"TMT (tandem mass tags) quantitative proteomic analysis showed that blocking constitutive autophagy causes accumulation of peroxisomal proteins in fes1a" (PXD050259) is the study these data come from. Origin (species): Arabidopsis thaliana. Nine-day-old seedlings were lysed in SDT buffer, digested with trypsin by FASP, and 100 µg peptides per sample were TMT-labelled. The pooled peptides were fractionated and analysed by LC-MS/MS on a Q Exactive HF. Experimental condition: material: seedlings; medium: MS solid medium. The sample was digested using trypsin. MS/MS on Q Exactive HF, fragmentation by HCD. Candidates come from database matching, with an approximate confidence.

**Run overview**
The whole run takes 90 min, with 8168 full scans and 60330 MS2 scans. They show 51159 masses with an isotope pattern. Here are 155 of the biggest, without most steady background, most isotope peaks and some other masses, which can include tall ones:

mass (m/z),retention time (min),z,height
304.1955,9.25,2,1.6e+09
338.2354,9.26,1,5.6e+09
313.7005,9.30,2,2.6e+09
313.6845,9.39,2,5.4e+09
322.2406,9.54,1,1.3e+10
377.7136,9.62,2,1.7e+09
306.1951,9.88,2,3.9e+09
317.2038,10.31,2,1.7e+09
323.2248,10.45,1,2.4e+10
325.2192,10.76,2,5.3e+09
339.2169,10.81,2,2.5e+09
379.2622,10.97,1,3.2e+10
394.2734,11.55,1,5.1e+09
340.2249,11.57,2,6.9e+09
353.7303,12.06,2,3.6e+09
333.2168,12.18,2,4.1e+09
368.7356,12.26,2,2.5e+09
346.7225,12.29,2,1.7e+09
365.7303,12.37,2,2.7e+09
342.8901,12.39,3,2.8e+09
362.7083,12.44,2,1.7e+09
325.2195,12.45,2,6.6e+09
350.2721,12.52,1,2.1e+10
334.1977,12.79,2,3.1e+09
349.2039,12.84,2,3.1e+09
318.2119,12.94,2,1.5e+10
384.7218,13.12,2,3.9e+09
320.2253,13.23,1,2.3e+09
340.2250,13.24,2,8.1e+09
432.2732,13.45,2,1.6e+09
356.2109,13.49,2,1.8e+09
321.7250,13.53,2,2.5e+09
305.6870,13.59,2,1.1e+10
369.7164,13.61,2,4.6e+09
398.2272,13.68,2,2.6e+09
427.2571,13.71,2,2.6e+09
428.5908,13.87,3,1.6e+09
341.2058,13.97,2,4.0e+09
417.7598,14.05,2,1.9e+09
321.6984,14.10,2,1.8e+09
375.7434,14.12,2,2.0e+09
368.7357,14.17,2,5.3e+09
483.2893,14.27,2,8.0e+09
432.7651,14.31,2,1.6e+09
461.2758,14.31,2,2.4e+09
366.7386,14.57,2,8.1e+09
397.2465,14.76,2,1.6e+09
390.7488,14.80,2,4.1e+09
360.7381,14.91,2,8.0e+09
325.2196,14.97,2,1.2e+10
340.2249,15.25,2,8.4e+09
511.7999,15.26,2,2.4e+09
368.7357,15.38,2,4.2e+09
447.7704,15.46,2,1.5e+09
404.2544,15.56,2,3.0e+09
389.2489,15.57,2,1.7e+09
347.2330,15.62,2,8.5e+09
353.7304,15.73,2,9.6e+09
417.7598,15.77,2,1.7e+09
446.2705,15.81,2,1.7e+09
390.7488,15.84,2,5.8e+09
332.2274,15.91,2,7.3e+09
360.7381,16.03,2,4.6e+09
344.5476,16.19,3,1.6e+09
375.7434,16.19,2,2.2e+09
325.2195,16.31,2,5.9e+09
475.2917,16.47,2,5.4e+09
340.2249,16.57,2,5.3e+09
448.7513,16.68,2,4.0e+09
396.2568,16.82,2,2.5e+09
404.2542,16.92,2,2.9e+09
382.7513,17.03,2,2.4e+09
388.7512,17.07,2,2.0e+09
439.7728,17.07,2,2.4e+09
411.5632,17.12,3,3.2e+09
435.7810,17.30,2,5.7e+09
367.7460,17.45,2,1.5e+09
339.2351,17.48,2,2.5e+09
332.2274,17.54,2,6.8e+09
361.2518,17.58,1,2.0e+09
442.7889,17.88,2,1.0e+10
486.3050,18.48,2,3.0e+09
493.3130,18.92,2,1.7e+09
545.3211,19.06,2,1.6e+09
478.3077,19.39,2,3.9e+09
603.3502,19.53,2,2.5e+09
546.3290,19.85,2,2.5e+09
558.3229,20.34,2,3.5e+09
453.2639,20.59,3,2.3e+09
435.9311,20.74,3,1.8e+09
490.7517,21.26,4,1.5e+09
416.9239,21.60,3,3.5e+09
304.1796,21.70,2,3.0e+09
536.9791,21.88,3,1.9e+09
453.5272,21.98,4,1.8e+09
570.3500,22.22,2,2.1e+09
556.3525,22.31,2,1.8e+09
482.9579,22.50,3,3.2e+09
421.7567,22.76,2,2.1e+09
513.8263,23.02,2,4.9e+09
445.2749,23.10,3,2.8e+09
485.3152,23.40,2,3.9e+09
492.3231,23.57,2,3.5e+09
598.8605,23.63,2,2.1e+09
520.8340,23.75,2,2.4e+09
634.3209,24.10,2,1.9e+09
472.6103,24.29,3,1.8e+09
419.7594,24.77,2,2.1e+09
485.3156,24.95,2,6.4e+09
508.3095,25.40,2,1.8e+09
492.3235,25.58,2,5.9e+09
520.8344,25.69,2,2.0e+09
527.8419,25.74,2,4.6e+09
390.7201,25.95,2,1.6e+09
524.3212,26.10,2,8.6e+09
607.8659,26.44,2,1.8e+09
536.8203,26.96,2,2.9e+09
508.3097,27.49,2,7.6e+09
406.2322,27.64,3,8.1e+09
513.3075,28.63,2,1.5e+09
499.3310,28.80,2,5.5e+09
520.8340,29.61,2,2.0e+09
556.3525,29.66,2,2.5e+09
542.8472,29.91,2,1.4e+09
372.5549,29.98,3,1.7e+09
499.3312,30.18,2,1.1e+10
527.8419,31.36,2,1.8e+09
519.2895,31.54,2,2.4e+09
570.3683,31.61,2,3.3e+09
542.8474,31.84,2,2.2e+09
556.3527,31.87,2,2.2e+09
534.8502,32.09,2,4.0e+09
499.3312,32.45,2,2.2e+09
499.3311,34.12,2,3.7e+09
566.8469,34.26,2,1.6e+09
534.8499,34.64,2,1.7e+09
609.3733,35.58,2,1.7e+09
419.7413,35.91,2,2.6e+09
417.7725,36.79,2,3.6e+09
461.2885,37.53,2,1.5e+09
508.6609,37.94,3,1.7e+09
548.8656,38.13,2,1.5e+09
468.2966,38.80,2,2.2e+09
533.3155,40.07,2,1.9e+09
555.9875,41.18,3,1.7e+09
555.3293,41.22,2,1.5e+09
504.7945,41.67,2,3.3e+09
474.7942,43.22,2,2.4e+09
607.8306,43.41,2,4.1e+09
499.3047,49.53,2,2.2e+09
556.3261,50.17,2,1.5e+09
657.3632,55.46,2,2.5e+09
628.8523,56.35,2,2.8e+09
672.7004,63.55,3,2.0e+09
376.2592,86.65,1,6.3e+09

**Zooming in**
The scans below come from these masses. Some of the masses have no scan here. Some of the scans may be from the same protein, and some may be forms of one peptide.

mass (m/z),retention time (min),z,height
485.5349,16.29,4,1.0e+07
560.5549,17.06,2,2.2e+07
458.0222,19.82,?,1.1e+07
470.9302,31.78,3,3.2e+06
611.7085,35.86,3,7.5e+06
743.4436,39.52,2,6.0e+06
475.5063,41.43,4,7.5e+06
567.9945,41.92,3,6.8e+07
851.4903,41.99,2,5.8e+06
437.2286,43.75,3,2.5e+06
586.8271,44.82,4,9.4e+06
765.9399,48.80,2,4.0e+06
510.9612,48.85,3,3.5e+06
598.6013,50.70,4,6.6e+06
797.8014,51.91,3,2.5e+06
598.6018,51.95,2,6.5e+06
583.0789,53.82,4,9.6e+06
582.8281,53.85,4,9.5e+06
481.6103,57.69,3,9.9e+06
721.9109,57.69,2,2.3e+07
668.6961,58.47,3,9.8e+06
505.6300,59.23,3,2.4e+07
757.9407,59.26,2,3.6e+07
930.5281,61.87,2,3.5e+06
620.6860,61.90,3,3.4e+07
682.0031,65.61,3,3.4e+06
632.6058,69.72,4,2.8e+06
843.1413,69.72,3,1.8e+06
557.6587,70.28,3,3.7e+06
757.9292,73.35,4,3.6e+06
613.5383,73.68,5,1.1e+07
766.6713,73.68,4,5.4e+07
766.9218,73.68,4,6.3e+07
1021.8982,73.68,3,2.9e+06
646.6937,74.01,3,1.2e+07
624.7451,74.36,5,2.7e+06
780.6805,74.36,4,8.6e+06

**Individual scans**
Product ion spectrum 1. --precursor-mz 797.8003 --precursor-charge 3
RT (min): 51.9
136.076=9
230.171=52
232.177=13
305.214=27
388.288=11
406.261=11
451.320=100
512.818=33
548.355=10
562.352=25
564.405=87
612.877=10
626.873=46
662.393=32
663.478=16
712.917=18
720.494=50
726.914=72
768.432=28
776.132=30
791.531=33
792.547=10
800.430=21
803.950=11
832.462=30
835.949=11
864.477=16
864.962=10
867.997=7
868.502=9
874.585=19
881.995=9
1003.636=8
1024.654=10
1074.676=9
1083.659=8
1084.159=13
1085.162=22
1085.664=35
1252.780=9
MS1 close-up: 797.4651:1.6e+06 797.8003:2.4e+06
Interpreted peaks:
451.320: y1 +K(+304.21)
564.405: y2 +L
663.478: y3 +V
720.494: y4 +G
791.531: y5 +A
406.261: b1 +(+304.21)-T
512.818: b4^2 +K(+304.21)GE
562.352: b5^2 +V
626.873: b6^2 +E
662.393: b7^2 +A
726.914: b8^2 +E
800.430: b9^2 +M(+15.99)
835.949: b10^2 +A
776.132: parent-64^3
305.214: intact tag
Putative IDs:
1) (+304.21)-TK(+304.21)GEVEAEM(+15.99)AGVLK(+304.21) picked at isotope +1 (0.99)

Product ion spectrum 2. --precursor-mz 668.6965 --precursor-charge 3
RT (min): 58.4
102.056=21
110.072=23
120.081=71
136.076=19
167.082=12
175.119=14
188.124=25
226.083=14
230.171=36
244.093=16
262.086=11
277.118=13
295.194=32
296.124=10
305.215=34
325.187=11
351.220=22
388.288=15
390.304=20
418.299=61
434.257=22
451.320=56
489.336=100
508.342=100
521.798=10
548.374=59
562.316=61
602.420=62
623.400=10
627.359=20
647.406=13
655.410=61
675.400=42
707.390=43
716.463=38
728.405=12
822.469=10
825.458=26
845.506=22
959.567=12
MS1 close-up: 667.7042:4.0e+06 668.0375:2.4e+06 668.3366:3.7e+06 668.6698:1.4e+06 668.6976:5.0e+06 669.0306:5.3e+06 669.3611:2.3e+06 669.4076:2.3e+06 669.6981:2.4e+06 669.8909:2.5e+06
Interpreted peaks:
451.320: y1 +K(+304.21)
508.342: y2 +G
655.410: y3 +F
418.299: b1 +(+304.21)-I
489.336: b2 +A
602.420: b3 +I
716.463: b4 +N
845.506: b5 +E
390.304: a1
226.083: NE-18 internal
244.093: NE internal
262.086: NM(+15.99) internal
277.118: EF internal
102.056: immonium E
120.081: immonium F
305.215: intact tag
Putative IDs:
1) (+304.21)-IAINENM(+15.99)NEFGK(+304.21) (0.99)

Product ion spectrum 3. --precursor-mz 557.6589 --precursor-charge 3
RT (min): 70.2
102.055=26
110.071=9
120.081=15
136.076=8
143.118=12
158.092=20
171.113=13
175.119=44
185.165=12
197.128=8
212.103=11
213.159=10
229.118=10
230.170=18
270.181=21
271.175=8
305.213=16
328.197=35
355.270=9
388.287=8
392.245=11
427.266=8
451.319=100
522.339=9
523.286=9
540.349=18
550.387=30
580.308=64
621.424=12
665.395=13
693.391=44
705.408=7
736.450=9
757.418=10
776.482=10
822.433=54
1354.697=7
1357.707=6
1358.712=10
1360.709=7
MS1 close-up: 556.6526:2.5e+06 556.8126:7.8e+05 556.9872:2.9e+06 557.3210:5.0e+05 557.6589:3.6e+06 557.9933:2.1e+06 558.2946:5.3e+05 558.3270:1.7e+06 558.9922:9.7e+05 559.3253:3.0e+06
Interpreted peaks:
451.319: y1 +K(+304.21)
550.387: y2 +V
621.424: y3 +A
736.450: y4 +D
392.245: b1 +(+304.21)-S
523.286: b2 +M
580.308: b3 +G
693.391: b4 +L
822.433: b5 +E
665.395: a4
143.118: GL-28 internal
171.113: GL internal
229.118: LD internal
102.055: immonium E
305.213: intact tag
Putative IDs:
1) (+304.21)-SMGLELDAVK(+304.21) (0.99)

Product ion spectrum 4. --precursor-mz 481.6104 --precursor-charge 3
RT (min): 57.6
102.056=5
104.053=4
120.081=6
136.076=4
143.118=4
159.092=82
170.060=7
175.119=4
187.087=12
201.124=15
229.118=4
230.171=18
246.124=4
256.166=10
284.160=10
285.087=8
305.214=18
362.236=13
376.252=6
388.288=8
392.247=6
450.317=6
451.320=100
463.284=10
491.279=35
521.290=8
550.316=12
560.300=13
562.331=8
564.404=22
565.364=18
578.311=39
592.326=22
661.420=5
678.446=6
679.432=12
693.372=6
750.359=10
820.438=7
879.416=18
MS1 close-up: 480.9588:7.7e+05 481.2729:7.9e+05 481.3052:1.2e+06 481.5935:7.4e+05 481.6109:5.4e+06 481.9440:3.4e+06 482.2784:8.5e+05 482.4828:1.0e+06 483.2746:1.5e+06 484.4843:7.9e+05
Interpreted peaks:
451.320: y1 +K(+304.21)
564.404: y2 +L
679.432: y3 +D
362.236: b1 +(+304.21)-G
491.279: b2 +E
578.311: b3 +S
879.416: b5 +WD
661.420: y3-18
560.300: b3-18
463.284: a2
550.316: a3
201.124: DL-28 internal
229.118: DL internal
102.056: immonium E
159.092: immonium W
305.214: intact tag
Putative IDs:
1) (+304.21)-GESWDLK(+304.21) (0.99)

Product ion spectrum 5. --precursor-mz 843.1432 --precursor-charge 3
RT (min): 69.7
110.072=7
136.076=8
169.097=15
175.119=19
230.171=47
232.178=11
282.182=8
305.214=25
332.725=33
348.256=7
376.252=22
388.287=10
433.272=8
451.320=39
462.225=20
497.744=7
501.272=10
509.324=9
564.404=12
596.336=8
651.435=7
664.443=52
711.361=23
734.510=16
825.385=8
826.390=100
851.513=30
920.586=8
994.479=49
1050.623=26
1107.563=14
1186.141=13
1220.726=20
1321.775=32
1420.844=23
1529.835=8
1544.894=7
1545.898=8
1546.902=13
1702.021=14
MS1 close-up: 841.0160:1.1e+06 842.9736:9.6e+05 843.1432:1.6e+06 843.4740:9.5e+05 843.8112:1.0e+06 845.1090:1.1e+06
Interpreted peaks:
175.119: y1 +R
664.443: y3 +GK(+304.21)
332.725: y3^2
1050.623: y7
1220.726: y9 +GI
1321.775: y10 +T
1420.844: y11 +V
1702.021: y14 +PAI
851.513: y14^2
376.252: b1 +(+304.21)-A
433.272: b2 +G
596.336: b3 +Y
711.361: b4 +D
826.390: b5 +D
994.479: b7 +PA
1107.563: b8 +I
348.256: a1
169.097: PA internal
282.182: PAI internal
136.076: immonium Y
305.214: intact tag
Putative IDs:
1) (+304.21)-AGYDDPAIVTGIGTIDGK(+304.21)R (0.99)

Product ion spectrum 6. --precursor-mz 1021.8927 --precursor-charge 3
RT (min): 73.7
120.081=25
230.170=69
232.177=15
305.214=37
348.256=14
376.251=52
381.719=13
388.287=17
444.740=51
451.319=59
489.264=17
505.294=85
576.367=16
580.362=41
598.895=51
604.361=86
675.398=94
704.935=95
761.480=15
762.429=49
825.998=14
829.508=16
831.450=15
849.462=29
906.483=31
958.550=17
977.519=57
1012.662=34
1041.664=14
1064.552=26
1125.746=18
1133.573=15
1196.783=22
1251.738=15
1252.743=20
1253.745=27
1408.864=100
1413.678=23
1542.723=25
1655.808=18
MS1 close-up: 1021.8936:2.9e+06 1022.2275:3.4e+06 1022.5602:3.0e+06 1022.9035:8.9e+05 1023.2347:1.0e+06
Interpreted peaks:
451.319: y1 +K(+304.21)
580.362: y2 +E
1012.662: y3 +K(+304.21)
1125.746: y4 +L
1196.783: y5 +A
598.895: y5^2
1408.864: y7 +PD
704.935: y7^2
761.480: y8^2 +L
825.998: y9^2 +E
376.251: b1 +(+304.21)-A
505.294: b2 +E
604.361: b3 +V
675.398: b4 +A
762.429: b5 +S
849.462: b6 +S
906.483: b7 +G
977.519: b8 +A
1064.552: b9 +S
1413.678: b12 +SFD
1542.723: b13 +E
1655.808: b14 +L
831.450: b6-18
1133.573: b10-18
348.256: a1
576.367: a3
829.508: PDALK(+304.21) internal
958.550: PDALK(+304.21)E internal
120.081: immonium F
305.214: intact tag
Putative IDs:
1) (+304.21)-AEVASSGASSFDELPDALK(+304.21)EK(+304.21) (0.99)

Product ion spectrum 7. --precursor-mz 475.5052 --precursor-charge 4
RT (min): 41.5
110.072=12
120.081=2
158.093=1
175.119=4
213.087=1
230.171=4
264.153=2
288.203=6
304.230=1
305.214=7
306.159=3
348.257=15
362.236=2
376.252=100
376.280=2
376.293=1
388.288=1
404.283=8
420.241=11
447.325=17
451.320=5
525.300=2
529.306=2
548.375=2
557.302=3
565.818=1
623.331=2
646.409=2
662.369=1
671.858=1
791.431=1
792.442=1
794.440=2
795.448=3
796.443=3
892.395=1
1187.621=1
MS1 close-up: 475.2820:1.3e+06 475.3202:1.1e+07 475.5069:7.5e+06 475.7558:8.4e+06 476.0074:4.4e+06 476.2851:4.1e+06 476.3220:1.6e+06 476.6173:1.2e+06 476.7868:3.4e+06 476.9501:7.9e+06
Interpreted peaks:
451.320: y1 +K(+304.21)
565.818: y6^2
623.331: y7^2 +D
671.858: y8^2 +P
420.241: b1 +(+304.21)-D
557.302: b2 +H
529.306: a2
110.072: immonium H
120.081: immonium F
305.214: intact tag
Putative IDs:
1) (+304.21)-DHPDNFRFDK(+304.21) (0.99)

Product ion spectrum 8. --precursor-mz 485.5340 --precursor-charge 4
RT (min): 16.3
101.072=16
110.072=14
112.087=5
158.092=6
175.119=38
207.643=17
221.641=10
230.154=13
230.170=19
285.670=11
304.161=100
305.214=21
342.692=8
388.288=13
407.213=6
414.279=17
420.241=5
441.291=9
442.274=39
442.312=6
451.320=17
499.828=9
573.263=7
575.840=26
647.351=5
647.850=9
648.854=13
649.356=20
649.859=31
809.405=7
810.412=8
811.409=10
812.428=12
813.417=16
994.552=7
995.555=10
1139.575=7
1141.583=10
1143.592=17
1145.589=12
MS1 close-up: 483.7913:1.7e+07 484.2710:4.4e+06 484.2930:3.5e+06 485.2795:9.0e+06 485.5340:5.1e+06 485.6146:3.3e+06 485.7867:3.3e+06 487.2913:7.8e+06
Interpreted peaks:
451.320: y1 +K(+304.21)
442.312: y2^2 +K(+304.21)
499.828: y3^2 +D
442.274: b1 +(+304.21)-H
221.641: b1^2
285.670: b2^2 +Q
342.692: b3^2 +N
813.417: b4 +E
407.213: b4^2
414.279: a1
101.072: immonium Q
110.072: immonium H
305.214: intact tag
Putative IDs:
1) (+304.21)-HQNEQDK(+304.21)K(+304.21) (0.99)

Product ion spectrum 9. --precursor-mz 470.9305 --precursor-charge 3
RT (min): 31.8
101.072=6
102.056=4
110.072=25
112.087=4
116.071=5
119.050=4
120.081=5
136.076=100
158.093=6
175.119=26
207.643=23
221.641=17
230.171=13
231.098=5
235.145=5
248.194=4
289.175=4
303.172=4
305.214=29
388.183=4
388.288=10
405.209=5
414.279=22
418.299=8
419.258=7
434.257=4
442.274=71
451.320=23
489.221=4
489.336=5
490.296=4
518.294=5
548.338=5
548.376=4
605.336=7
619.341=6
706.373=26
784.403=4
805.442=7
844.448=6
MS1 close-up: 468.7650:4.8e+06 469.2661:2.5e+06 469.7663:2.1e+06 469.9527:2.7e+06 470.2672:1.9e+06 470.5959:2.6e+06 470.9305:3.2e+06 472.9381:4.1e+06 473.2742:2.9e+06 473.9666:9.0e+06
Interpreted peaks:
175.119: y1 +R
405.209: y3 +TE
518.294: y4 +L
619.341: y5 +T
706.373: y6 +S
805.442: y7 +V
442.274: b1 +(+304.21)-H
221.641: b1^2
605.336: b2 +Y
303.172: b2^2
158.093: y1-17
388.183: y3-17
414.279: a1
231.098: TE internal
102.056: immonium E
110.072: immonium H
112.087: immonium R-17
136.076: immonium Y
305.214: intact tag
Putative IDs:
1) (+304.21)-HYVSTLTER picked at isotope +1 (0.99)

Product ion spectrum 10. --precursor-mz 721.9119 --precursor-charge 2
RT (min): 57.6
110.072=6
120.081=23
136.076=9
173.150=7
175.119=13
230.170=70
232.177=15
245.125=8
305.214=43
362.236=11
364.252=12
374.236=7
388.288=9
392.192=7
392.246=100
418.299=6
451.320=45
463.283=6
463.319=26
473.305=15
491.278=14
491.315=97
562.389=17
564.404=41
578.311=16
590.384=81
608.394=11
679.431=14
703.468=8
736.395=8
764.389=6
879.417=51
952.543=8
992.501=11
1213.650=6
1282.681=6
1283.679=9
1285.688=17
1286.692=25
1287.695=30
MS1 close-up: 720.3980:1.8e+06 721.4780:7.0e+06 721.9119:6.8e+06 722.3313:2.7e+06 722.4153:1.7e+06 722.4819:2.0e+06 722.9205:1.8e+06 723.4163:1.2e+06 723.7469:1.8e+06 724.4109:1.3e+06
Same neutral mass as scan 4, at another charge and at about the same time. The peaks in common include that scan's b1, b2, b3, b5, y1, y2 and y3.
Interpreted peaks:
451.320: y1 +K(+304.21)
564.404: y2 +L
679.431: y3 +D
952.543: y5 +SW
362.236: b1 +(+304.21)-G
491.278: b2 +E
578.311: b3 +S
764.389: b4 +W
879.417: b5 +D
992.501: b6 +L
463.283: a2
736.395: a4
305.214: intact tag
Putative IDs:
1) (+304.21)-GESWDLK(+304.21) (0.99)

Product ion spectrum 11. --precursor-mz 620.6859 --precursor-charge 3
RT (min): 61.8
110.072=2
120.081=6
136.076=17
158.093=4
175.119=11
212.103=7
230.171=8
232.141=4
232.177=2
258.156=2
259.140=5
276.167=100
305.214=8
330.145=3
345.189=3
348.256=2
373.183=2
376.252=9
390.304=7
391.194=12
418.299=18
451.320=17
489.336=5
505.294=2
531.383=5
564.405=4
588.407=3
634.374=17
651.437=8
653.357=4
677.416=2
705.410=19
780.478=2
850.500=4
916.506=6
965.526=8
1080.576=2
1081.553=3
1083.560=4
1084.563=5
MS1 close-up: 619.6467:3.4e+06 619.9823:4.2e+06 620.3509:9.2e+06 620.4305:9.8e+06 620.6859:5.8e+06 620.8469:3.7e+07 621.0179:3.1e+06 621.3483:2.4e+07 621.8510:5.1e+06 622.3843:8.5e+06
Interpreted peaks:
451.320: y1 +K(+304.21)
564.405: y2 +L
651.437: y3 +S
780.478: y4 +E
418.299: b1 +(+304.21)-L
634.374: b3 +TD
705.410: b4 +A
916.506: b6 +PN
390.304: a1
677.416: a4
136.076: immonium Y
305.214: intact tag
Putative IDs:
1) (+304.21)-LTDAPNYESLK(+304.21) picked at isotope +1 (0.99)

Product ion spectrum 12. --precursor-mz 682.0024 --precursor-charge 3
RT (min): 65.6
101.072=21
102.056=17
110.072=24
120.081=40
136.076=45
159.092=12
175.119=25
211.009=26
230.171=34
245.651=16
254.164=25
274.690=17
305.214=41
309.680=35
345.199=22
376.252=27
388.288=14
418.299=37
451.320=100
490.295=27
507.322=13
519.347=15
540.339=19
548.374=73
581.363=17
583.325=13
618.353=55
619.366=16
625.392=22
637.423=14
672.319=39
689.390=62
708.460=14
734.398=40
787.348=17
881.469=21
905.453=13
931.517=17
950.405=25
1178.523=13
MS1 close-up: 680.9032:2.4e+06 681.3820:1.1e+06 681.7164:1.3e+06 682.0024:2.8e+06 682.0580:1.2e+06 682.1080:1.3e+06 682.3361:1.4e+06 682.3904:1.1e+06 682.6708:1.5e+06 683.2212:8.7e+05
Interpreted peaks:
175.119: y1 +R
376.252: b1 +(+304.21)-A
490.295: b2 +N
618.353: b3 +Q
689.390: b4 +A
931.517: b6 +LE
672.319: y5-64
787.348: y6-64
950.405: y7-64
1178.523: y9-64
101.072: immonium Q
102.056: immonium E
136.076: immonium Y
159.092: immonium W
305.214: intact tag
Putative IDs:
1) (+304.21)-ANQALEVYDWM(+15.99)NNR (0.90)

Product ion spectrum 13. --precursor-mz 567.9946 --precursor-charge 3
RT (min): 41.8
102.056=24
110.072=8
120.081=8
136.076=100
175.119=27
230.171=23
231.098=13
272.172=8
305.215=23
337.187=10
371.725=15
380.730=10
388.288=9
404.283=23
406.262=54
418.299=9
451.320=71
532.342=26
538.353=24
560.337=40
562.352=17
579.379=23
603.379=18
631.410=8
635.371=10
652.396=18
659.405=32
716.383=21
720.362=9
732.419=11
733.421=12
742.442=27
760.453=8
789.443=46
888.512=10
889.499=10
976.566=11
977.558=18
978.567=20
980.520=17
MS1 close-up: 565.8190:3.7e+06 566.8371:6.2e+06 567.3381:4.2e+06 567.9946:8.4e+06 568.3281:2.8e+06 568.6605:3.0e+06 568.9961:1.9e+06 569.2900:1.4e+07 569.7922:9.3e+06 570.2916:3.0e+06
Interpreted peaks:
451.320: y1 +K(+304.21)
579.379: y2 +Q
742.442: y3 +Y
371.725: y3^2
406.262: b1 +(+304.21)-T
560.337: b3 +PG
659.405: b4 +V
760.453: b5 +T
889.499: b6 +E
562.352: y2-17
532.342: a3
631.410: a4
231.098: TE internal
102.056: immonium E
136.076: immonium Y
305.215: intact tag
Putative IDs:
1) (+304.21)-TPGVTEAYQK(+304.21) (0.99)
Further peaks fit a co-eluting peptide: (+304.21)-VQAEGVYNSK(+304.21) (3+), giving y2 538.353, b3 603.379, y3 652.396, b4 732.419, b5 789.443, b6 888.512

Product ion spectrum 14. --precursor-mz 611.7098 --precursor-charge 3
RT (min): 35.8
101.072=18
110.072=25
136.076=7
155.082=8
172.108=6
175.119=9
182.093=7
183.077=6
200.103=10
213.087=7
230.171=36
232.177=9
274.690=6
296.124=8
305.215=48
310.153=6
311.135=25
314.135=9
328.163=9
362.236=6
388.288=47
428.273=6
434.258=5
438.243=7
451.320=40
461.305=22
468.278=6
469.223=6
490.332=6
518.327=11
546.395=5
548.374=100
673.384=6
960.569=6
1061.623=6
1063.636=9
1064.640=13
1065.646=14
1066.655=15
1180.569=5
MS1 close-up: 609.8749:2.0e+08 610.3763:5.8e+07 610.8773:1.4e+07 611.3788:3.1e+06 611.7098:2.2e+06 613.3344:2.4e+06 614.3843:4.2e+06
Interpreted peaks:
451.320: y1 +K(+304.21)
548.374: y2 +P
274.690: y2^2
960.569: y6
200.103: b2 +QA
328.163: b3 +Q
182.093: b2-18
183.077: b2-17
310.153: b3-18
311.135: b3-17
428.273: b5-18^2
101.072: a1
172.108: a2
213.087: PD internal
296.124: PDT-18 internal
314.135: PDT internal
546.395: LK(+304.21) internal
305.215: intact tag
Putative IDs:
1) QAQLK(+304.21)PDTVPK(+304.21) (0.99)

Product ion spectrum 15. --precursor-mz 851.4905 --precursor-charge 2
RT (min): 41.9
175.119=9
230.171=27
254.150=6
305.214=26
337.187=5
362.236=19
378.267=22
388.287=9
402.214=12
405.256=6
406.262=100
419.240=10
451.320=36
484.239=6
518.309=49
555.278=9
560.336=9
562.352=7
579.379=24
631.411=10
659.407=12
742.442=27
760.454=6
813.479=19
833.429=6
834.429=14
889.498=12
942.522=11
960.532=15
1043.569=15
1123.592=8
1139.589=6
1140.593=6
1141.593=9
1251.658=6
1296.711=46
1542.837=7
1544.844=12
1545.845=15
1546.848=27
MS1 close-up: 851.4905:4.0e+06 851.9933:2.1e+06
Same neutral mass as scan 13, in a different charge state and at about the same time. The peaks in common include that scan's b1, b3, b4, b5, b6, y1, y2 and y3.
Interpreted peaks:
451.320: y1 +K(+304.21)
579.379: y2 +Q
742.442: y3 +Y
813.479: y4 +A
942.522: y5 +E
1043.569: y6 +T
1296.711: y9 +PGV
406.262: b1 +(+304.21)-T
560.336: b3 +PG
659.407: b4 +V
760.454: b5 +T
889.498: b6 +E
960.532: b7 +A
1123.592: b8 +Y
1251.658: b9 +Q
562.352: y2-17
378.267: a1
631.411: a4
254.150: PGV internal
484.239: PGVTE internal
555.278: PGVTEA internal
305.214: intact tag
Putative IDs:
1) (+304.21)-TPGVTEAYQK(+304.21) (0.99)

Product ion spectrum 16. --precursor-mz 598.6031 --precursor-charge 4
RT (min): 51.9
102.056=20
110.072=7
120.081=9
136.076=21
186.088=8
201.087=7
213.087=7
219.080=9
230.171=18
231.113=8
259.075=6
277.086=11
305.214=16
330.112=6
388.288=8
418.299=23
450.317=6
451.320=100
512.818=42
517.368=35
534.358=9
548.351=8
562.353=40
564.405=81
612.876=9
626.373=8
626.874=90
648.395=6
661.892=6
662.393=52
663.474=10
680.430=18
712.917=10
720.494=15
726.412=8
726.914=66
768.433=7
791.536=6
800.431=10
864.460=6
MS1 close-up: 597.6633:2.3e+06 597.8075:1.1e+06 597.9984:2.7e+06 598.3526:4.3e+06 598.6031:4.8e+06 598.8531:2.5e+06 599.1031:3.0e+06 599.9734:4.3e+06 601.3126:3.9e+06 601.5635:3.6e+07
Interpreted peaks:
451.320: y1 +K(+304.21)
564.405: y2 +L
663.474: y3 +V
720.494: y4 +G
791.536: y5 +A
512.818: b4^2
562.353: b5^2 +V
626.874: b6^2 +E
662.393: b7^2 +A
726.914: b8^2 +E
800.431: b9^2 +M(+15.99)
864.460: b11^2 +AG
201.087: EA internal
219.080: M(+15.99)A internal
259.075: EM(+15.99)-18 internal
277.086: EM(+15.99) internal
102.056: immonium E
305.214: intact tag
Putative IDs:
1) (+304.21)-TK(+304.21)GEVEAEM(+15.99)AGVLK(+304.21) picked at isotope +1 (0.99)

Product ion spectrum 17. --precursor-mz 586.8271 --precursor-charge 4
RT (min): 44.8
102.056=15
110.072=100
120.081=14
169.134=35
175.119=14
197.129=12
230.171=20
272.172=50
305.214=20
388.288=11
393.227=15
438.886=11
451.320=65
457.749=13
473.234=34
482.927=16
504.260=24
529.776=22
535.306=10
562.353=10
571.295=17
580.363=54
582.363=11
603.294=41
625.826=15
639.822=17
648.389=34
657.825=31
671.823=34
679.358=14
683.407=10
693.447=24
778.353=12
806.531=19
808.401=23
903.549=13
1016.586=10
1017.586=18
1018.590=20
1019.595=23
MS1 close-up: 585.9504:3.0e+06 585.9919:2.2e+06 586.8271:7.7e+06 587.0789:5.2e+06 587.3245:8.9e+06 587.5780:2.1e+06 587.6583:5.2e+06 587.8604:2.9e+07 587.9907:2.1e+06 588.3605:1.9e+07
Interpreted peaks:
451.320: y1 +K(+304.21)
580.363: y2 +E
693.447: y3 +I
806.531: y4 +L
679.358: b4
808.401: b5 +E
473.234: b6^2 +H
529.776: b7^2 +L
603.294: b8^2 +M(+15.99)
671.823: b9^2 +H
562.353: y2-18
169.134: PV-28 internal
197.129: PV internal
102.056: immonium E
110.072: immonium H
305.214: intact tag
Putative IDs:
1) (+304.21)-ASSEEHLM(+15.99)HPVLIEK(+304.21) (0.99)

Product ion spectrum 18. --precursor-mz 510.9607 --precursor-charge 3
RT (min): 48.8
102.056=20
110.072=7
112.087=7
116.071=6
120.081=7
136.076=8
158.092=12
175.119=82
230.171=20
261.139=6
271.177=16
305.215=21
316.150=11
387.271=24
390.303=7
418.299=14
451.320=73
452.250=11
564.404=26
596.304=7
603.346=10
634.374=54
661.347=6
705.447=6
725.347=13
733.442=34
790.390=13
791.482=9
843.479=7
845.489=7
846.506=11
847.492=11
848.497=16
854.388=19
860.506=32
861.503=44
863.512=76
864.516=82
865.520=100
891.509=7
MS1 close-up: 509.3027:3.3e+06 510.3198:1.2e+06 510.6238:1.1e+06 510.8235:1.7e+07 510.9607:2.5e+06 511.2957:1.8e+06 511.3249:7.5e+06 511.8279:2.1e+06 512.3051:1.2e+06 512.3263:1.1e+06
Interpreted peaks:
451.320: y1 +K(+304.21)
564.404: y2 +L
452.250: b1 +(+304.21)-M(+15.99)
596.304: b3 +SG
725.347: b4 +E
854.388: b5 +E
661.347: b4-64
790.390: b5-64
102.056: immonium E
305.215: intact tag
Putative IDs:
1) (+304.21)-M(+15.99)SGEELLK(+304.21) (0.99)

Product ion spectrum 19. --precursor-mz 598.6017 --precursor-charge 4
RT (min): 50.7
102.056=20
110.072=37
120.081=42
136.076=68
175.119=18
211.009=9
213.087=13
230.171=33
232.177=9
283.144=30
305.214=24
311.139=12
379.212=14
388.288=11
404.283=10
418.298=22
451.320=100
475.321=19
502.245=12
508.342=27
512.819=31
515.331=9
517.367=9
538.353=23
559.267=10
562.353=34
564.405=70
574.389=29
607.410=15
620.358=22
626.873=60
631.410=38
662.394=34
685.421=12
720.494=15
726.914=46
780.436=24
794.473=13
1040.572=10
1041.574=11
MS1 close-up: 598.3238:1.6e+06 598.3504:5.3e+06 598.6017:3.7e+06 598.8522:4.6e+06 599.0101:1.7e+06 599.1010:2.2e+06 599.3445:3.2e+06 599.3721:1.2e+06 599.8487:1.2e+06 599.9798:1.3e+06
Interpreted peaks:
451.320: y1 +K(+304.21)
564.405: y2 +L
720.494: y4 +GV
512.819: b4^2
562.353: b5^2 +V
626.873: b6^2 +E
662.394: b7^2 +A
726.914: b8^2 +E
102.056: immonium E
305.214: intact tag
Putative IDs:
1) (+304.21)-TK(+304.21)GEVEAEM(+15.99)AGVLK(+304.21) picked at isotope +1 (0.99)

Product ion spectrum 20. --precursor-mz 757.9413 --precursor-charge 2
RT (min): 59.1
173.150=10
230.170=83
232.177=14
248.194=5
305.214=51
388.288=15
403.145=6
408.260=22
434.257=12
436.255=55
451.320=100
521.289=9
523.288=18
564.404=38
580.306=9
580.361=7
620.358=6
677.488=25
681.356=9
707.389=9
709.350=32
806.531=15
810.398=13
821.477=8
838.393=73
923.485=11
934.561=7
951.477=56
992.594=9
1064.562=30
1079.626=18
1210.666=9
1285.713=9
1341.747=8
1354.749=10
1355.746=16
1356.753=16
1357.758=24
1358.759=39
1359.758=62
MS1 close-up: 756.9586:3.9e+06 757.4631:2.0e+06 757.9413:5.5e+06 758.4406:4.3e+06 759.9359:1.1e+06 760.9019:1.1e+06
Relative to scan 18, this peptide measures about 15.99 Da lighter. Recurring here: that scan's y1 and y2. Shifted by that mass: scan 18's b1 to 436.255, b3 to 580.306, b4 to 709.350, b5 to 838.393.
Interpreted peaks:
451.320: y1 +K(+304.21)
564.404: y2 +L
677.488: y3 +L
806.531: y4 +E
992.594: y6 +GE
1079.626: y7 +S
436.255: b1 +(+304.21)-M
523.288: b2 +S
580.306: b3 +G
709.350: b4 +E
838.393: b5 +E
951.477: b6 +L
1064.562: b7 +L
408.260: a1
681.356: a4
810.398: a5
923.485: a6
403.145: SGEE internal
305.214: intact tag
Putative IDs:
1) (+304.21)-MSGEELLK(+304.21) (0.99)

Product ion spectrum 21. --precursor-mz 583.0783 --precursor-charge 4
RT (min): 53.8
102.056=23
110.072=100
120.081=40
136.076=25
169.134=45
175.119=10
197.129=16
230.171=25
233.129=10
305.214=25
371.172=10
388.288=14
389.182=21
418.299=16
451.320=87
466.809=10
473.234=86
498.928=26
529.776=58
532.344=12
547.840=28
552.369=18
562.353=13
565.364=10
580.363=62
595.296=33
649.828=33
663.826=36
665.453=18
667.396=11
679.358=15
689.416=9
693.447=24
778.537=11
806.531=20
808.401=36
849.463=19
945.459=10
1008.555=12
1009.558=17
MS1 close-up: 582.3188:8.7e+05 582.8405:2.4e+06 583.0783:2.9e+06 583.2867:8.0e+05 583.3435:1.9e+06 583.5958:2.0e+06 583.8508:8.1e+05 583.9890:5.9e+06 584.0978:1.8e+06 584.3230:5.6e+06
Interpreted peaks:
451.320: y1 +K(+304.21)
580.363: y2 +E
693.447: y3 +I
806.531: y4 +L
679.358: b4
808.401: b5 +E
945.459: b6 +H
473.234: b6^2
529.776: b7^2 +L
595.296: b8^2 +M
663.826: b9^2 +H
562.353: y2-18
169.134: PV-28 internal
197.129: PV internal
102.056: immonium E
110.072: immonium H
305.214: intact tag
Putative IDs:
1) (+304.21)-ASSEEHLMHPVLIEK(+304.21) picked at isotope +1 (0.99)

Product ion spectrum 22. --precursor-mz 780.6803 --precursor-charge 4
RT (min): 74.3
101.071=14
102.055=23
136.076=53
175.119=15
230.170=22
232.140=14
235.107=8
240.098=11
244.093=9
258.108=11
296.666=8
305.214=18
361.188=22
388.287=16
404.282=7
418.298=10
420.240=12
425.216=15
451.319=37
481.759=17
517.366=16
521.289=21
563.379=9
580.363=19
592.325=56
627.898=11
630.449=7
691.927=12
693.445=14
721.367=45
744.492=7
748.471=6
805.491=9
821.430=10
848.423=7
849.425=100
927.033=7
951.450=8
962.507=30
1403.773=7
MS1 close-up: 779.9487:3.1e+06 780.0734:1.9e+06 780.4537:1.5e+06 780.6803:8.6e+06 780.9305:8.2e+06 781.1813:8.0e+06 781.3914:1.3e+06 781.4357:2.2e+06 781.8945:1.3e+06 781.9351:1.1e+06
Interpreted peaks:
451.319: y1 +K(+304.21)
580.363: y2 +E
693.445: y3 +L
563.379: y4^2 +K(+304.21)
627.898: y5^2 +E
691.927: y6^2 +Q
748.471: y7^2 +L
805.491: y8^2 +N
927.033: y10^2 +NE
420.240: b1 +(+304.21)-D
521.289: b2 +T
592.325: b3 +A
721.367: b4 +E
849.425: b5 +Q
962.507: b6 +I
821.430: a5
235.107: YA internal
240.098: EQ-18 internal
244.093: NE internal
258.108: EQ internal
101.071: immonium Q
102.055: immonium E
136.076: immonium Y
305.214: intact tag
Putative IDs:
1) (+304.21)-DTAEQIYAANENLQEK(+304.21)LEK(+304.21) (0.99)

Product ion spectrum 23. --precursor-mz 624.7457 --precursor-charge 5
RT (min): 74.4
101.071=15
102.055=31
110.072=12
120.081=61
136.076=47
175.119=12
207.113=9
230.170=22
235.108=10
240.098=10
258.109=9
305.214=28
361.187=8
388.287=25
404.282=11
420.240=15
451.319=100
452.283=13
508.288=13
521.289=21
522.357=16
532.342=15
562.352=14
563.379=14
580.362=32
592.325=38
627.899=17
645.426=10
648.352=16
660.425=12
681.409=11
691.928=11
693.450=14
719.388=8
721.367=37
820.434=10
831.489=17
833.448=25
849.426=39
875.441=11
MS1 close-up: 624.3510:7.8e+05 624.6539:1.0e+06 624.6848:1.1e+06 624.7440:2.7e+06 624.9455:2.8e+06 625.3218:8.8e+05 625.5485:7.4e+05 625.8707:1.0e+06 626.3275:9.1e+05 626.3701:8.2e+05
The same neutral mass as scan 22, at another charge and at about the same time. The peaks in common include that scan's b4, b5, y1, y2, y3, y4^2, y5^2 and y6^2.
Interpreted peaks:
451.319: y1 +K(+304.21)
580.362: y2 +E
693.450: y3 +L
563.379: y4^2 +K(+304.21)
627.899: y5^2 +E
691.928: y6^2 +Q
420.240: b1 +(+304.21)-D
521.289: b2 +T
592.325: b3 +A
721.367: b4 +E
849.426: b5 +Q
562.352: y2-18
207.113: YA-28 internal
235.108: YA internal
240.098: EQ-18 internal
258.109: EQ internal
101.071: immonium Q
102.055: immonium E
136.076: immonium Y
305.214: intact tag
Putative IDs:
1) (+304.21)-DTAEQIYAANENLQEK(+304.21)LEK(+304.21) (0.99)

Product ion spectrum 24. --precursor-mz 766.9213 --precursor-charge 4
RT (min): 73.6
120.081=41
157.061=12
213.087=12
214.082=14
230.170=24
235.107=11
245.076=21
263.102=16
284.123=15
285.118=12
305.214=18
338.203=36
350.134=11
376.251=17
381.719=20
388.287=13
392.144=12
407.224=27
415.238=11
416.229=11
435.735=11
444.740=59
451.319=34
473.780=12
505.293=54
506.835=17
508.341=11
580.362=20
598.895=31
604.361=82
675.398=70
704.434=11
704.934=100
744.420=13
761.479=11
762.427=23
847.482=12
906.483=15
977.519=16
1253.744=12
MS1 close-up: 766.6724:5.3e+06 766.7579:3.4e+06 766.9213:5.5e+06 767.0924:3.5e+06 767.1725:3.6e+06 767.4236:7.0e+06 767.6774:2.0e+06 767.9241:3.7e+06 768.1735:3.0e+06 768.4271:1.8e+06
Interpreted peaks:
451.319: y1 +K(+304.21)
580.362: y2 +E
506.835: y3^2 +K(+304.21)
598.895: y5^2 +AL
704.934: y7^2 +PD
761.479: y8^2 +L
376.251: b1 +(+304.21)-A
505.293: b2 +E
604.361: b3 +V
675.398: b4 +A
762.427: b5 +S
906.483: b7 +SG
977.519: b8 +A
744.420: b5-18
213.087: PD internal
235.107: SF internal
245.076: DE internal
263.102: FD internal
284.123: PDA internal
350.134: SFD internal
392.144: FDE internal
120.081: immonium F
305.214: intact tag
Putative IDs:
1) (+304.21)-AEVASSGASSFDELPDALK(+304.21)EK(+304.21) picked at isotope +1 (0.99)

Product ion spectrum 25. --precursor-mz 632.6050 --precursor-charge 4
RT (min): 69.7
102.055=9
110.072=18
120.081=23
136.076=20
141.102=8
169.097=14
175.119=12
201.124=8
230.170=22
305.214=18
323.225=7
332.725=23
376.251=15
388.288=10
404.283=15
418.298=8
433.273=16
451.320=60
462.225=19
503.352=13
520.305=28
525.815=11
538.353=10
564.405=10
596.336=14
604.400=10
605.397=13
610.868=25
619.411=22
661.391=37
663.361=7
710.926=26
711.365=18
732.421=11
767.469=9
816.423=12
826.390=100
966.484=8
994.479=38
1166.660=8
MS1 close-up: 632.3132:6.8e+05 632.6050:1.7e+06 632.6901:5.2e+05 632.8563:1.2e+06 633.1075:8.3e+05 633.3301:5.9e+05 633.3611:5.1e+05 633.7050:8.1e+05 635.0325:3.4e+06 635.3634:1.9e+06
Same neutral mass as scan 5, at another charge and at about the same time. Recurring here: that scan's b1, b2, b3, b4, b5, b7, y1 and y3^2.
Interpreted peaks:
175.119: y1 +R
332.725: y3^2 +GK(+304.21)
525.815: y7^2
610.868: y9^2 +GI
661.391: y10^2 +T
710.926: y11^2 +V
767.469: y12^2 +I
376.251: b1 +(+304.21)-A
433.273: b2 +G
596.336: b3 +Y
711.365: b4 +D
826.390: b5 +D
994.479: b7 +PA
966.484: a7
141.102: PA-28 internal
169.097: PA internal
201.124: VT internal
136.076: immonium Y
305.214: intact tag
Putative IDs:
1) (+304.21)-AGYDDPAIVTGIGTIDGK(+304.21)R (0.99)

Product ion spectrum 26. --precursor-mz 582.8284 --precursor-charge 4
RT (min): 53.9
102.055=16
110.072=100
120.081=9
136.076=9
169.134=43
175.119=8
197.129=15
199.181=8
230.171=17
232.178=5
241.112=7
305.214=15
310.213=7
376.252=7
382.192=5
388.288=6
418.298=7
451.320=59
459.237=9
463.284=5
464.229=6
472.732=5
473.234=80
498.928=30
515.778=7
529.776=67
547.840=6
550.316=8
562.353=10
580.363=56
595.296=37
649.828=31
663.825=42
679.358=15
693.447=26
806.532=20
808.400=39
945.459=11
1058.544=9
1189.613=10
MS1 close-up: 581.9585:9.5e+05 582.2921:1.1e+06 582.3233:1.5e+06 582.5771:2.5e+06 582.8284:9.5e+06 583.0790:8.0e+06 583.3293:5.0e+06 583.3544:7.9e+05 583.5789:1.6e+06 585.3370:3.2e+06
Against scan 17, this peptide measures about 15.99 Da lighter. Recurring here: scan 17's b4, b5, b6^2, b7^2, y1, y2, y3 and y4. Shifted by that mass, divided by the ion's charge: that scan's b8^2 to 595.296, b9^2 to 663.825.
Interpreted peaks:
451.320: y1 +K(+304.21)
580.363: y2 +E
693.447: y3 +I
806.532: y4 +L
376.252: b1 +(+304.21)-A
463.284: b2 +S
550.316: b3 +S
679.358: b4 +E
808.400: b5 +E
945.459: b6 +H
473.234: b6^2
1058.544: b7 +L
529.776: b7^2
595.296: b8^2 +M
663.825: b9^2 +H
562.353: y2-18
464.229: b6-18^2
169.134: PV-28 internal
197.129: PV internal
310.213: PVL internal
382.192: HLM internal
102.055: immonium E
110.072: immonium H
305.214: intact tag
Putative IDs:
1) (+304.21)-ASSEEHLMHPVLIEK(+304.21) (0.99)

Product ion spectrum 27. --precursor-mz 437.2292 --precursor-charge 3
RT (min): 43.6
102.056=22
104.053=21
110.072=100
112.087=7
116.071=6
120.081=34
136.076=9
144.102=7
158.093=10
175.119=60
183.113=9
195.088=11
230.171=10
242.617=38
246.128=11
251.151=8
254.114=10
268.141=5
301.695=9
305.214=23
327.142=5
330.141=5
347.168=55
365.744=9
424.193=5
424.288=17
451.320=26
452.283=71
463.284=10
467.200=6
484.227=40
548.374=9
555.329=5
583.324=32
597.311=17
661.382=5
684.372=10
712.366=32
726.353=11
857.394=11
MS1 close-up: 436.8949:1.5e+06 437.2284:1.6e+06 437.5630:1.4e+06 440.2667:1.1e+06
Interpreted peaks:
175.119: y1 +R
347.168: y3 +GD
484.227: y4 +H
242.617: y4^2
597.311: y5 +L
726.353: y6 +E
857.394: y7 +M
452.283: b1 +(+304.21)-F
583.324: b2 +M
712.366: b3 +E
158.093: y1-17
330.141: y3-17
467.200: y4-17
424.288: a1
555.329: a2
684.372: a3
195.088: HG internal
251.151: LH internal
102.056: immonium E
104.053: immonium M
110.072: immonium H
112.087: immonium R-17
120.081: immonium F
305.214: intact tag
Putative IDs:
1) (+304.21)-FMELHGDR picked at isotope +1 (0.99)

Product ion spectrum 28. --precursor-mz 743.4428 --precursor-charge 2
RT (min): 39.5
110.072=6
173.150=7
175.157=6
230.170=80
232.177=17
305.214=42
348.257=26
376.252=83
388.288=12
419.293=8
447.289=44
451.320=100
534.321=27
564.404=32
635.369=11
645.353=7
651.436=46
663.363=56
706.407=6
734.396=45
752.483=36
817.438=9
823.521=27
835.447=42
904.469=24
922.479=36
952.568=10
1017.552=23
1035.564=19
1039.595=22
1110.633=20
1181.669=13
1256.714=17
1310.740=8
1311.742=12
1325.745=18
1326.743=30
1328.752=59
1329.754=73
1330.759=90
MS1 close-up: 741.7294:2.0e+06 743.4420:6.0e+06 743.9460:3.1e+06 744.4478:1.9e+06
Interpreted peaks:
451.320: y1 +K(+304.21)
564.404: y2 +L
651.436: y3 +S
752.483: y4 +T
823.521: y5 +A
952.568: y6 +E
1039.595: y7 +S
1110.633: y8 +A
376.252: b1 +(+304.21)-A
447.289: b2 +A
534.321: b3 +S
663.363: b4 +E
734.396: b5 +A
835.447: b6 +T
922.479: b7 +S
1035.564: b8 +L
645.353: b4-18
817.438: b6-18
904.469: b7-18
1017.552: b8-18
348.257: a1
419.293: a2
635.369: a4
706.407: a5
305.214: intact tag
Putative IDs:
1) (+304.21)-AASEATSLK(+304.21) (0.99)

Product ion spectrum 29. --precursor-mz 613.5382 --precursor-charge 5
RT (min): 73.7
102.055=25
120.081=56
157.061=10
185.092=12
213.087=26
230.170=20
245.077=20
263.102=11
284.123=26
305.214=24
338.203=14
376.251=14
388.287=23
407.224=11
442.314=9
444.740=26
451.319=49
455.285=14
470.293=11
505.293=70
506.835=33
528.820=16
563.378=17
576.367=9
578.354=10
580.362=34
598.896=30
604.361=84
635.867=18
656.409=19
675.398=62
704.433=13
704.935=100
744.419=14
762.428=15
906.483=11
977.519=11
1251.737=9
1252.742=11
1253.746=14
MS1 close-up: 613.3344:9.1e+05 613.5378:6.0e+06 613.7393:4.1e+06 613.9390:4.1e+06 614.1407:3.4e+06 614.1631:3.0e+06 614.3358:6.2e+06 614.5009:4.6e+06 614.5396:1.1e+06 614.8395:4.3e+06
Same neutral mass as scan 6, in a different charge state and at about the same time. The peaks in common include that scan's b4, b5, b7, b8, y1, y2, y5^2 and y7^2.
Interpreted peaks:
451.319: y1 +K(+304.21)
580.362: y2 +E
506.835: y3^2 +K(+304.21)
563.378: y4^2 +L
598.896: y5^2 +A
656.409: y6^2 +D
704.935: y7^2 +P
470.293: y7^3
376.251: b1 +(+304.21)-A
505.293: b2 +E
604.361: b3 +V
675.398: b4 +A
762.428: b5 +S
906.483: b7 +SG
977.519: b8 +A
744.419: b5-18
576.367: a3
185.092: PD-28 internal
213.087: PD internal
245.077: DE internal
263.102: FD internal
284.123: PDA internal
102.055: immonium E
120.081: immonium F
305.214: intact tag
Putative IDs:
1) (+304.21)-AEVASSGASSFDELPDALK(+304.21)EK(+304.21) (0.99)

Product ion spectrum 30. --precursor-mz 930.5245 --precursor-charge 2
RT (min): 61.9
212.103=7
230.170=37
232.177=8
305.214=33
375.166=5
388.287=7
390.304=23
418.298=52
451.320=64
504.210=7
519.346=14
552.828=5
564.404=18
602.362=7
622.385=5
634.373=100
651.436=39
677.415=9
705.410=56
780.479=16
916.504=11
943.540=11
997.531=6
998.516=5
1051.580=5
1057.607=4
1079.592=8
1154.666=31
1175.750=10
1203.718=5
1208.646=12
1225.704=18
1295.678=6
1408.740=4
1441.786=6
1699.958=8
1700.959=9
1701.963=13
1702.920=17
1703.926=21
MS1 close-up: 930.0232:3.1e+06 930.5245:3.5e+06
Interpreted peaks:
451.320: y1 +K(+304.21)
564.404: y2 +L
651.436: y3 +S
780.479: y4 +E
943.540: y5 +Y
418.298: b1 +(+304.21)-L
519.346: b2 +T
634.373: b3 +D
705.410: b4 +A
916.504: b6 +PN
1208.646: y8-17
390.304: a1
677.415: a4
212.103: PN internal
375.166: PNY internal
504.210: PNYE internal
305.214: intact tag
Putative IDs:
1) (+304.21)-LTDAPNYESLK(+304.21) picked at isotope +1 (0.99)

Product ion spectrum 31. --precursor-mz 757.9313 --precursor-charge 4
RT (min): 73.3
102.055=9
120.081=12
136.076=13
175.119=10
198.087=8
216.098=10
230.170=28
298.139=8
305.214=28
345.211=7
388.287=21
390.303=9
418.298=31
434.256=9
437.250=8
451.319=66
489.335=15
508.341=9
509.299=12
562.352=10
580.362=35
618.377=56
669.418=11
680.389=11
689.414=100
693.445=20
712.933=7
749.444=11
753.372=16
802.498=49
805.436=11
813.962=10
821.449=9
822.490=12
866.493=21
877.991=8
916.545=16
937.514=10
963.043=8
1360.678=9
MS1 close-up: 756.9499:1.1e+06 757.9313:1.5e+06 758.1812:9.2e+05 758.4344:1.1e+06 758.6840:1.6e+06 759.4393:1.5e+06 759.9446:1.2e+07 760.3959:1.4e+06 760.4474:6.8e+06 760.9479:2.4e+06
Interpreted peaks:
451.319: y1 +K(+304.21)
580.362: y2 +E
693.445: y3 +L
822.490: y4 +E
937.514: y5 +D
749.444: y7^2 +K(+304.21)Q
813.962: y8^2 +E
877.991: y9^2 +Q
963.043: y11^2 +GL
418.298: b1 +(+304.21)-I
489.335: b2 +A
618.377: b3 +E
689.414: b4 +A
802.498: b5 +L
916.545: b6 +N
562.352: y2-18
390.303: a1
198.087: NT-18 internal
216.098: NT internal
805.436: EK(+304.21)QD internal
102.055: immonium E
305.214: intact tag
Putative IDs:
1) (+304.21)-IAEALNTSGLQEK(+304.21)QDELEK(+304.21) (0.99)

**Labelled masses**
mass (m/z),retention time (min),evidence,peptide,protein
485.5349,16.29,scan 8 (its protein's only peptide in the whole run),(+304.21)-HQNEQDK(+304.21)K(+304.21),hypothetical protein (A0A7G2EMF8) (rests on one peptide)
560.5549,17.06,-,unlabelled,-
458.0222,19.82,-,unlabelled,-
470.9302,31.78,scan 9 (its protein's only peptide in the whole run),(+304.21)-HYVSTLTER picked at isotope +1,COG3 (rests on one peptide)
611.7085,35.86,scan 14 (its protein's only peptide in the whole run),QAQLK(+304.21)PDTVPK(+304.21),CYN (rests on one peptide)
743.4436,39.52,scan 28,(+304.21)-AASEATSLK(+304.21),CAC3
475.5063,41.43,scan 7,(+304.21)-DHPDNFRFDK(+304.21),RFNR2
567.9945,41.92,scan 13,(+304.21)-TPGVTEAYQK(+304.21),CAC3
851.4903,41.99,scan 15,(+304.21)-TPGVTEAYQK(+304.21),CAC3
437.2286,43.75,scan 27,(+304.21)-FMELHGDR picked at isotope +1,CAC3
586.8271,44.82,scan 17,(+304.21)-ASSEEHLM(+15.99)HPVLIEK(+304.21),CAC3
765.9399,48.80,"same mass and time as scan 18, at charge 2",(+304.21)-M(+15.99)SGEELLK(+304.21),CAC3
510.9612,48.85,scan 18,(+304.21)-M(+15.99)SGEELLK(+304.21),CAC3
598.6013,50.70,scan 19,(+304.21)-TK(+304.21)GEVEAEM(+15.99)AGVLK(+304.21) picked at isotope +1,CAC3
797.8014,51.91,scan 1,(+304.21)-TK(+304.21)GEVEAEM(+15.99)AGVLK(+304.21) picked at isotope +1,CAC3
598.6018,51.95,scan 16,(+304.21)-TK(+304.21)GEVEAEM(+15.99)AGVLK(+304.21) picked at isotope +1,CAC3
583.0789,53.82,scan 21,(+304.21)-ASSEEHLMHPVLIEK(+304.21) picked at isotope +1,CAC3
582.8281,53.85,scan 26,(+304.21)-ASSEEHLMHPVLIEK(+304.21),CAC3
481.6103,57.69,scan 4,(+304.21)-GESWDLK(+304.21),RFNR2
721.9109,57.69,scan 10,(+304.21)-GESWDLK(+304.21),RFNR2
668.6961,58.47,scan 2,(+304.21)-IAINENM(+15.99)NEFGK(+304.21),CAC3
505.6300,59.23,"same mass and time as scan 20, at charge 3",(+304.21)-MSGEELLK(+304.21),CAC3
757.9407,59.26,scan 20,(+304.21)-MSGEELLK(+304.21),CAC3
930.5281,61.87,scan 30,(+304.21)-LTDAPNYESLK(+304.21) picked at isotope +1,CAC3
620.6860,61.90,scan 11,(+304.21)-LTDAPNYESLK(+304.21) picked at isotope +1,CAC3
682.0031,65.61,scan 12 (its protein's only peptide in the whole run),(+304.21)-ANQALEVYDWM(+15.99)NNR,At1g02150 (rests on one peptide)
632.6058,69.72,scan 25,(+304.21)-AGYDDPAIVTGIGTIDGK(+304.21)R,CAC3
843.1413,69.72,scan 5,(+304.21)-AGYDDPAIVTGIGTIDGK(+304.21)R,CAC3
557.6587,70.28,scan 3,(+304.21)-SMGLELDAVK(+304.21),CAC3
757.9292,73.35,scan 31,(+304.21)-IAEALNTSGLQEK(+304.21)QDELEK(+304.21),CAC3
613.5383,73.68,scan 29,(+304.21)-AEVASSGASSFDELPDALK(+304.21)EK(+304.21),CAC3
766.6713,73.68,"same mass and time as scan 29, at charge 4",(+304.21)-AEVASSGASSFDELPDALK(+304.21)EK(+304.21),CAC3
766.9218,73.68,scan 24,(+304.21)-AEVASSGASSFDELPDALK(+304.21)EK(+304.21) picked at isotope +1,CAC3
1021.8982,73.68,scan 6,(+304.21)-AEVASSGASSFDELPDALK(+304.21)EK(+304.21),CAC3
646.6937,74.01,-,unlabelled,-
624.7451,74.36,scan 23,(+304.21)-DTAEQIYAANENLQEK(+304.21)LEK(+304.21),CAC3
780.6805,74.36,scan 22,(+304.21)-DTAEQIYAANENLQEK(+304.21)LEK(+304.21),CAC3

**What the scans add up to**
- Scans 1, 2, 3, 5, 6, 11, 13, 15, 16, 17, 18, 19, 20, 21, 22, 23, 24, 25, 26, 27, 28, 29, 30 and 31: 13 peptides of Acetyl-coenzyme A carboxylase carboxyl transferase subunit alpha, chloroplastic (CAC3, Q9LD43). These scans cover residues 175-201, 377-396, 501-515, 527-537, 551-559, 584-604, 608-631, 636-654, 689-698 and 710-728 of its 769 residues.
- Scans 4, 7 and 10: 2 peptides of Ferredoxin--NADP reductase, root isozyme 2, chloroplastic (RFNR2, Q9S9P8). These scans cover residues 291-300 and 361-367 of its 382 residues.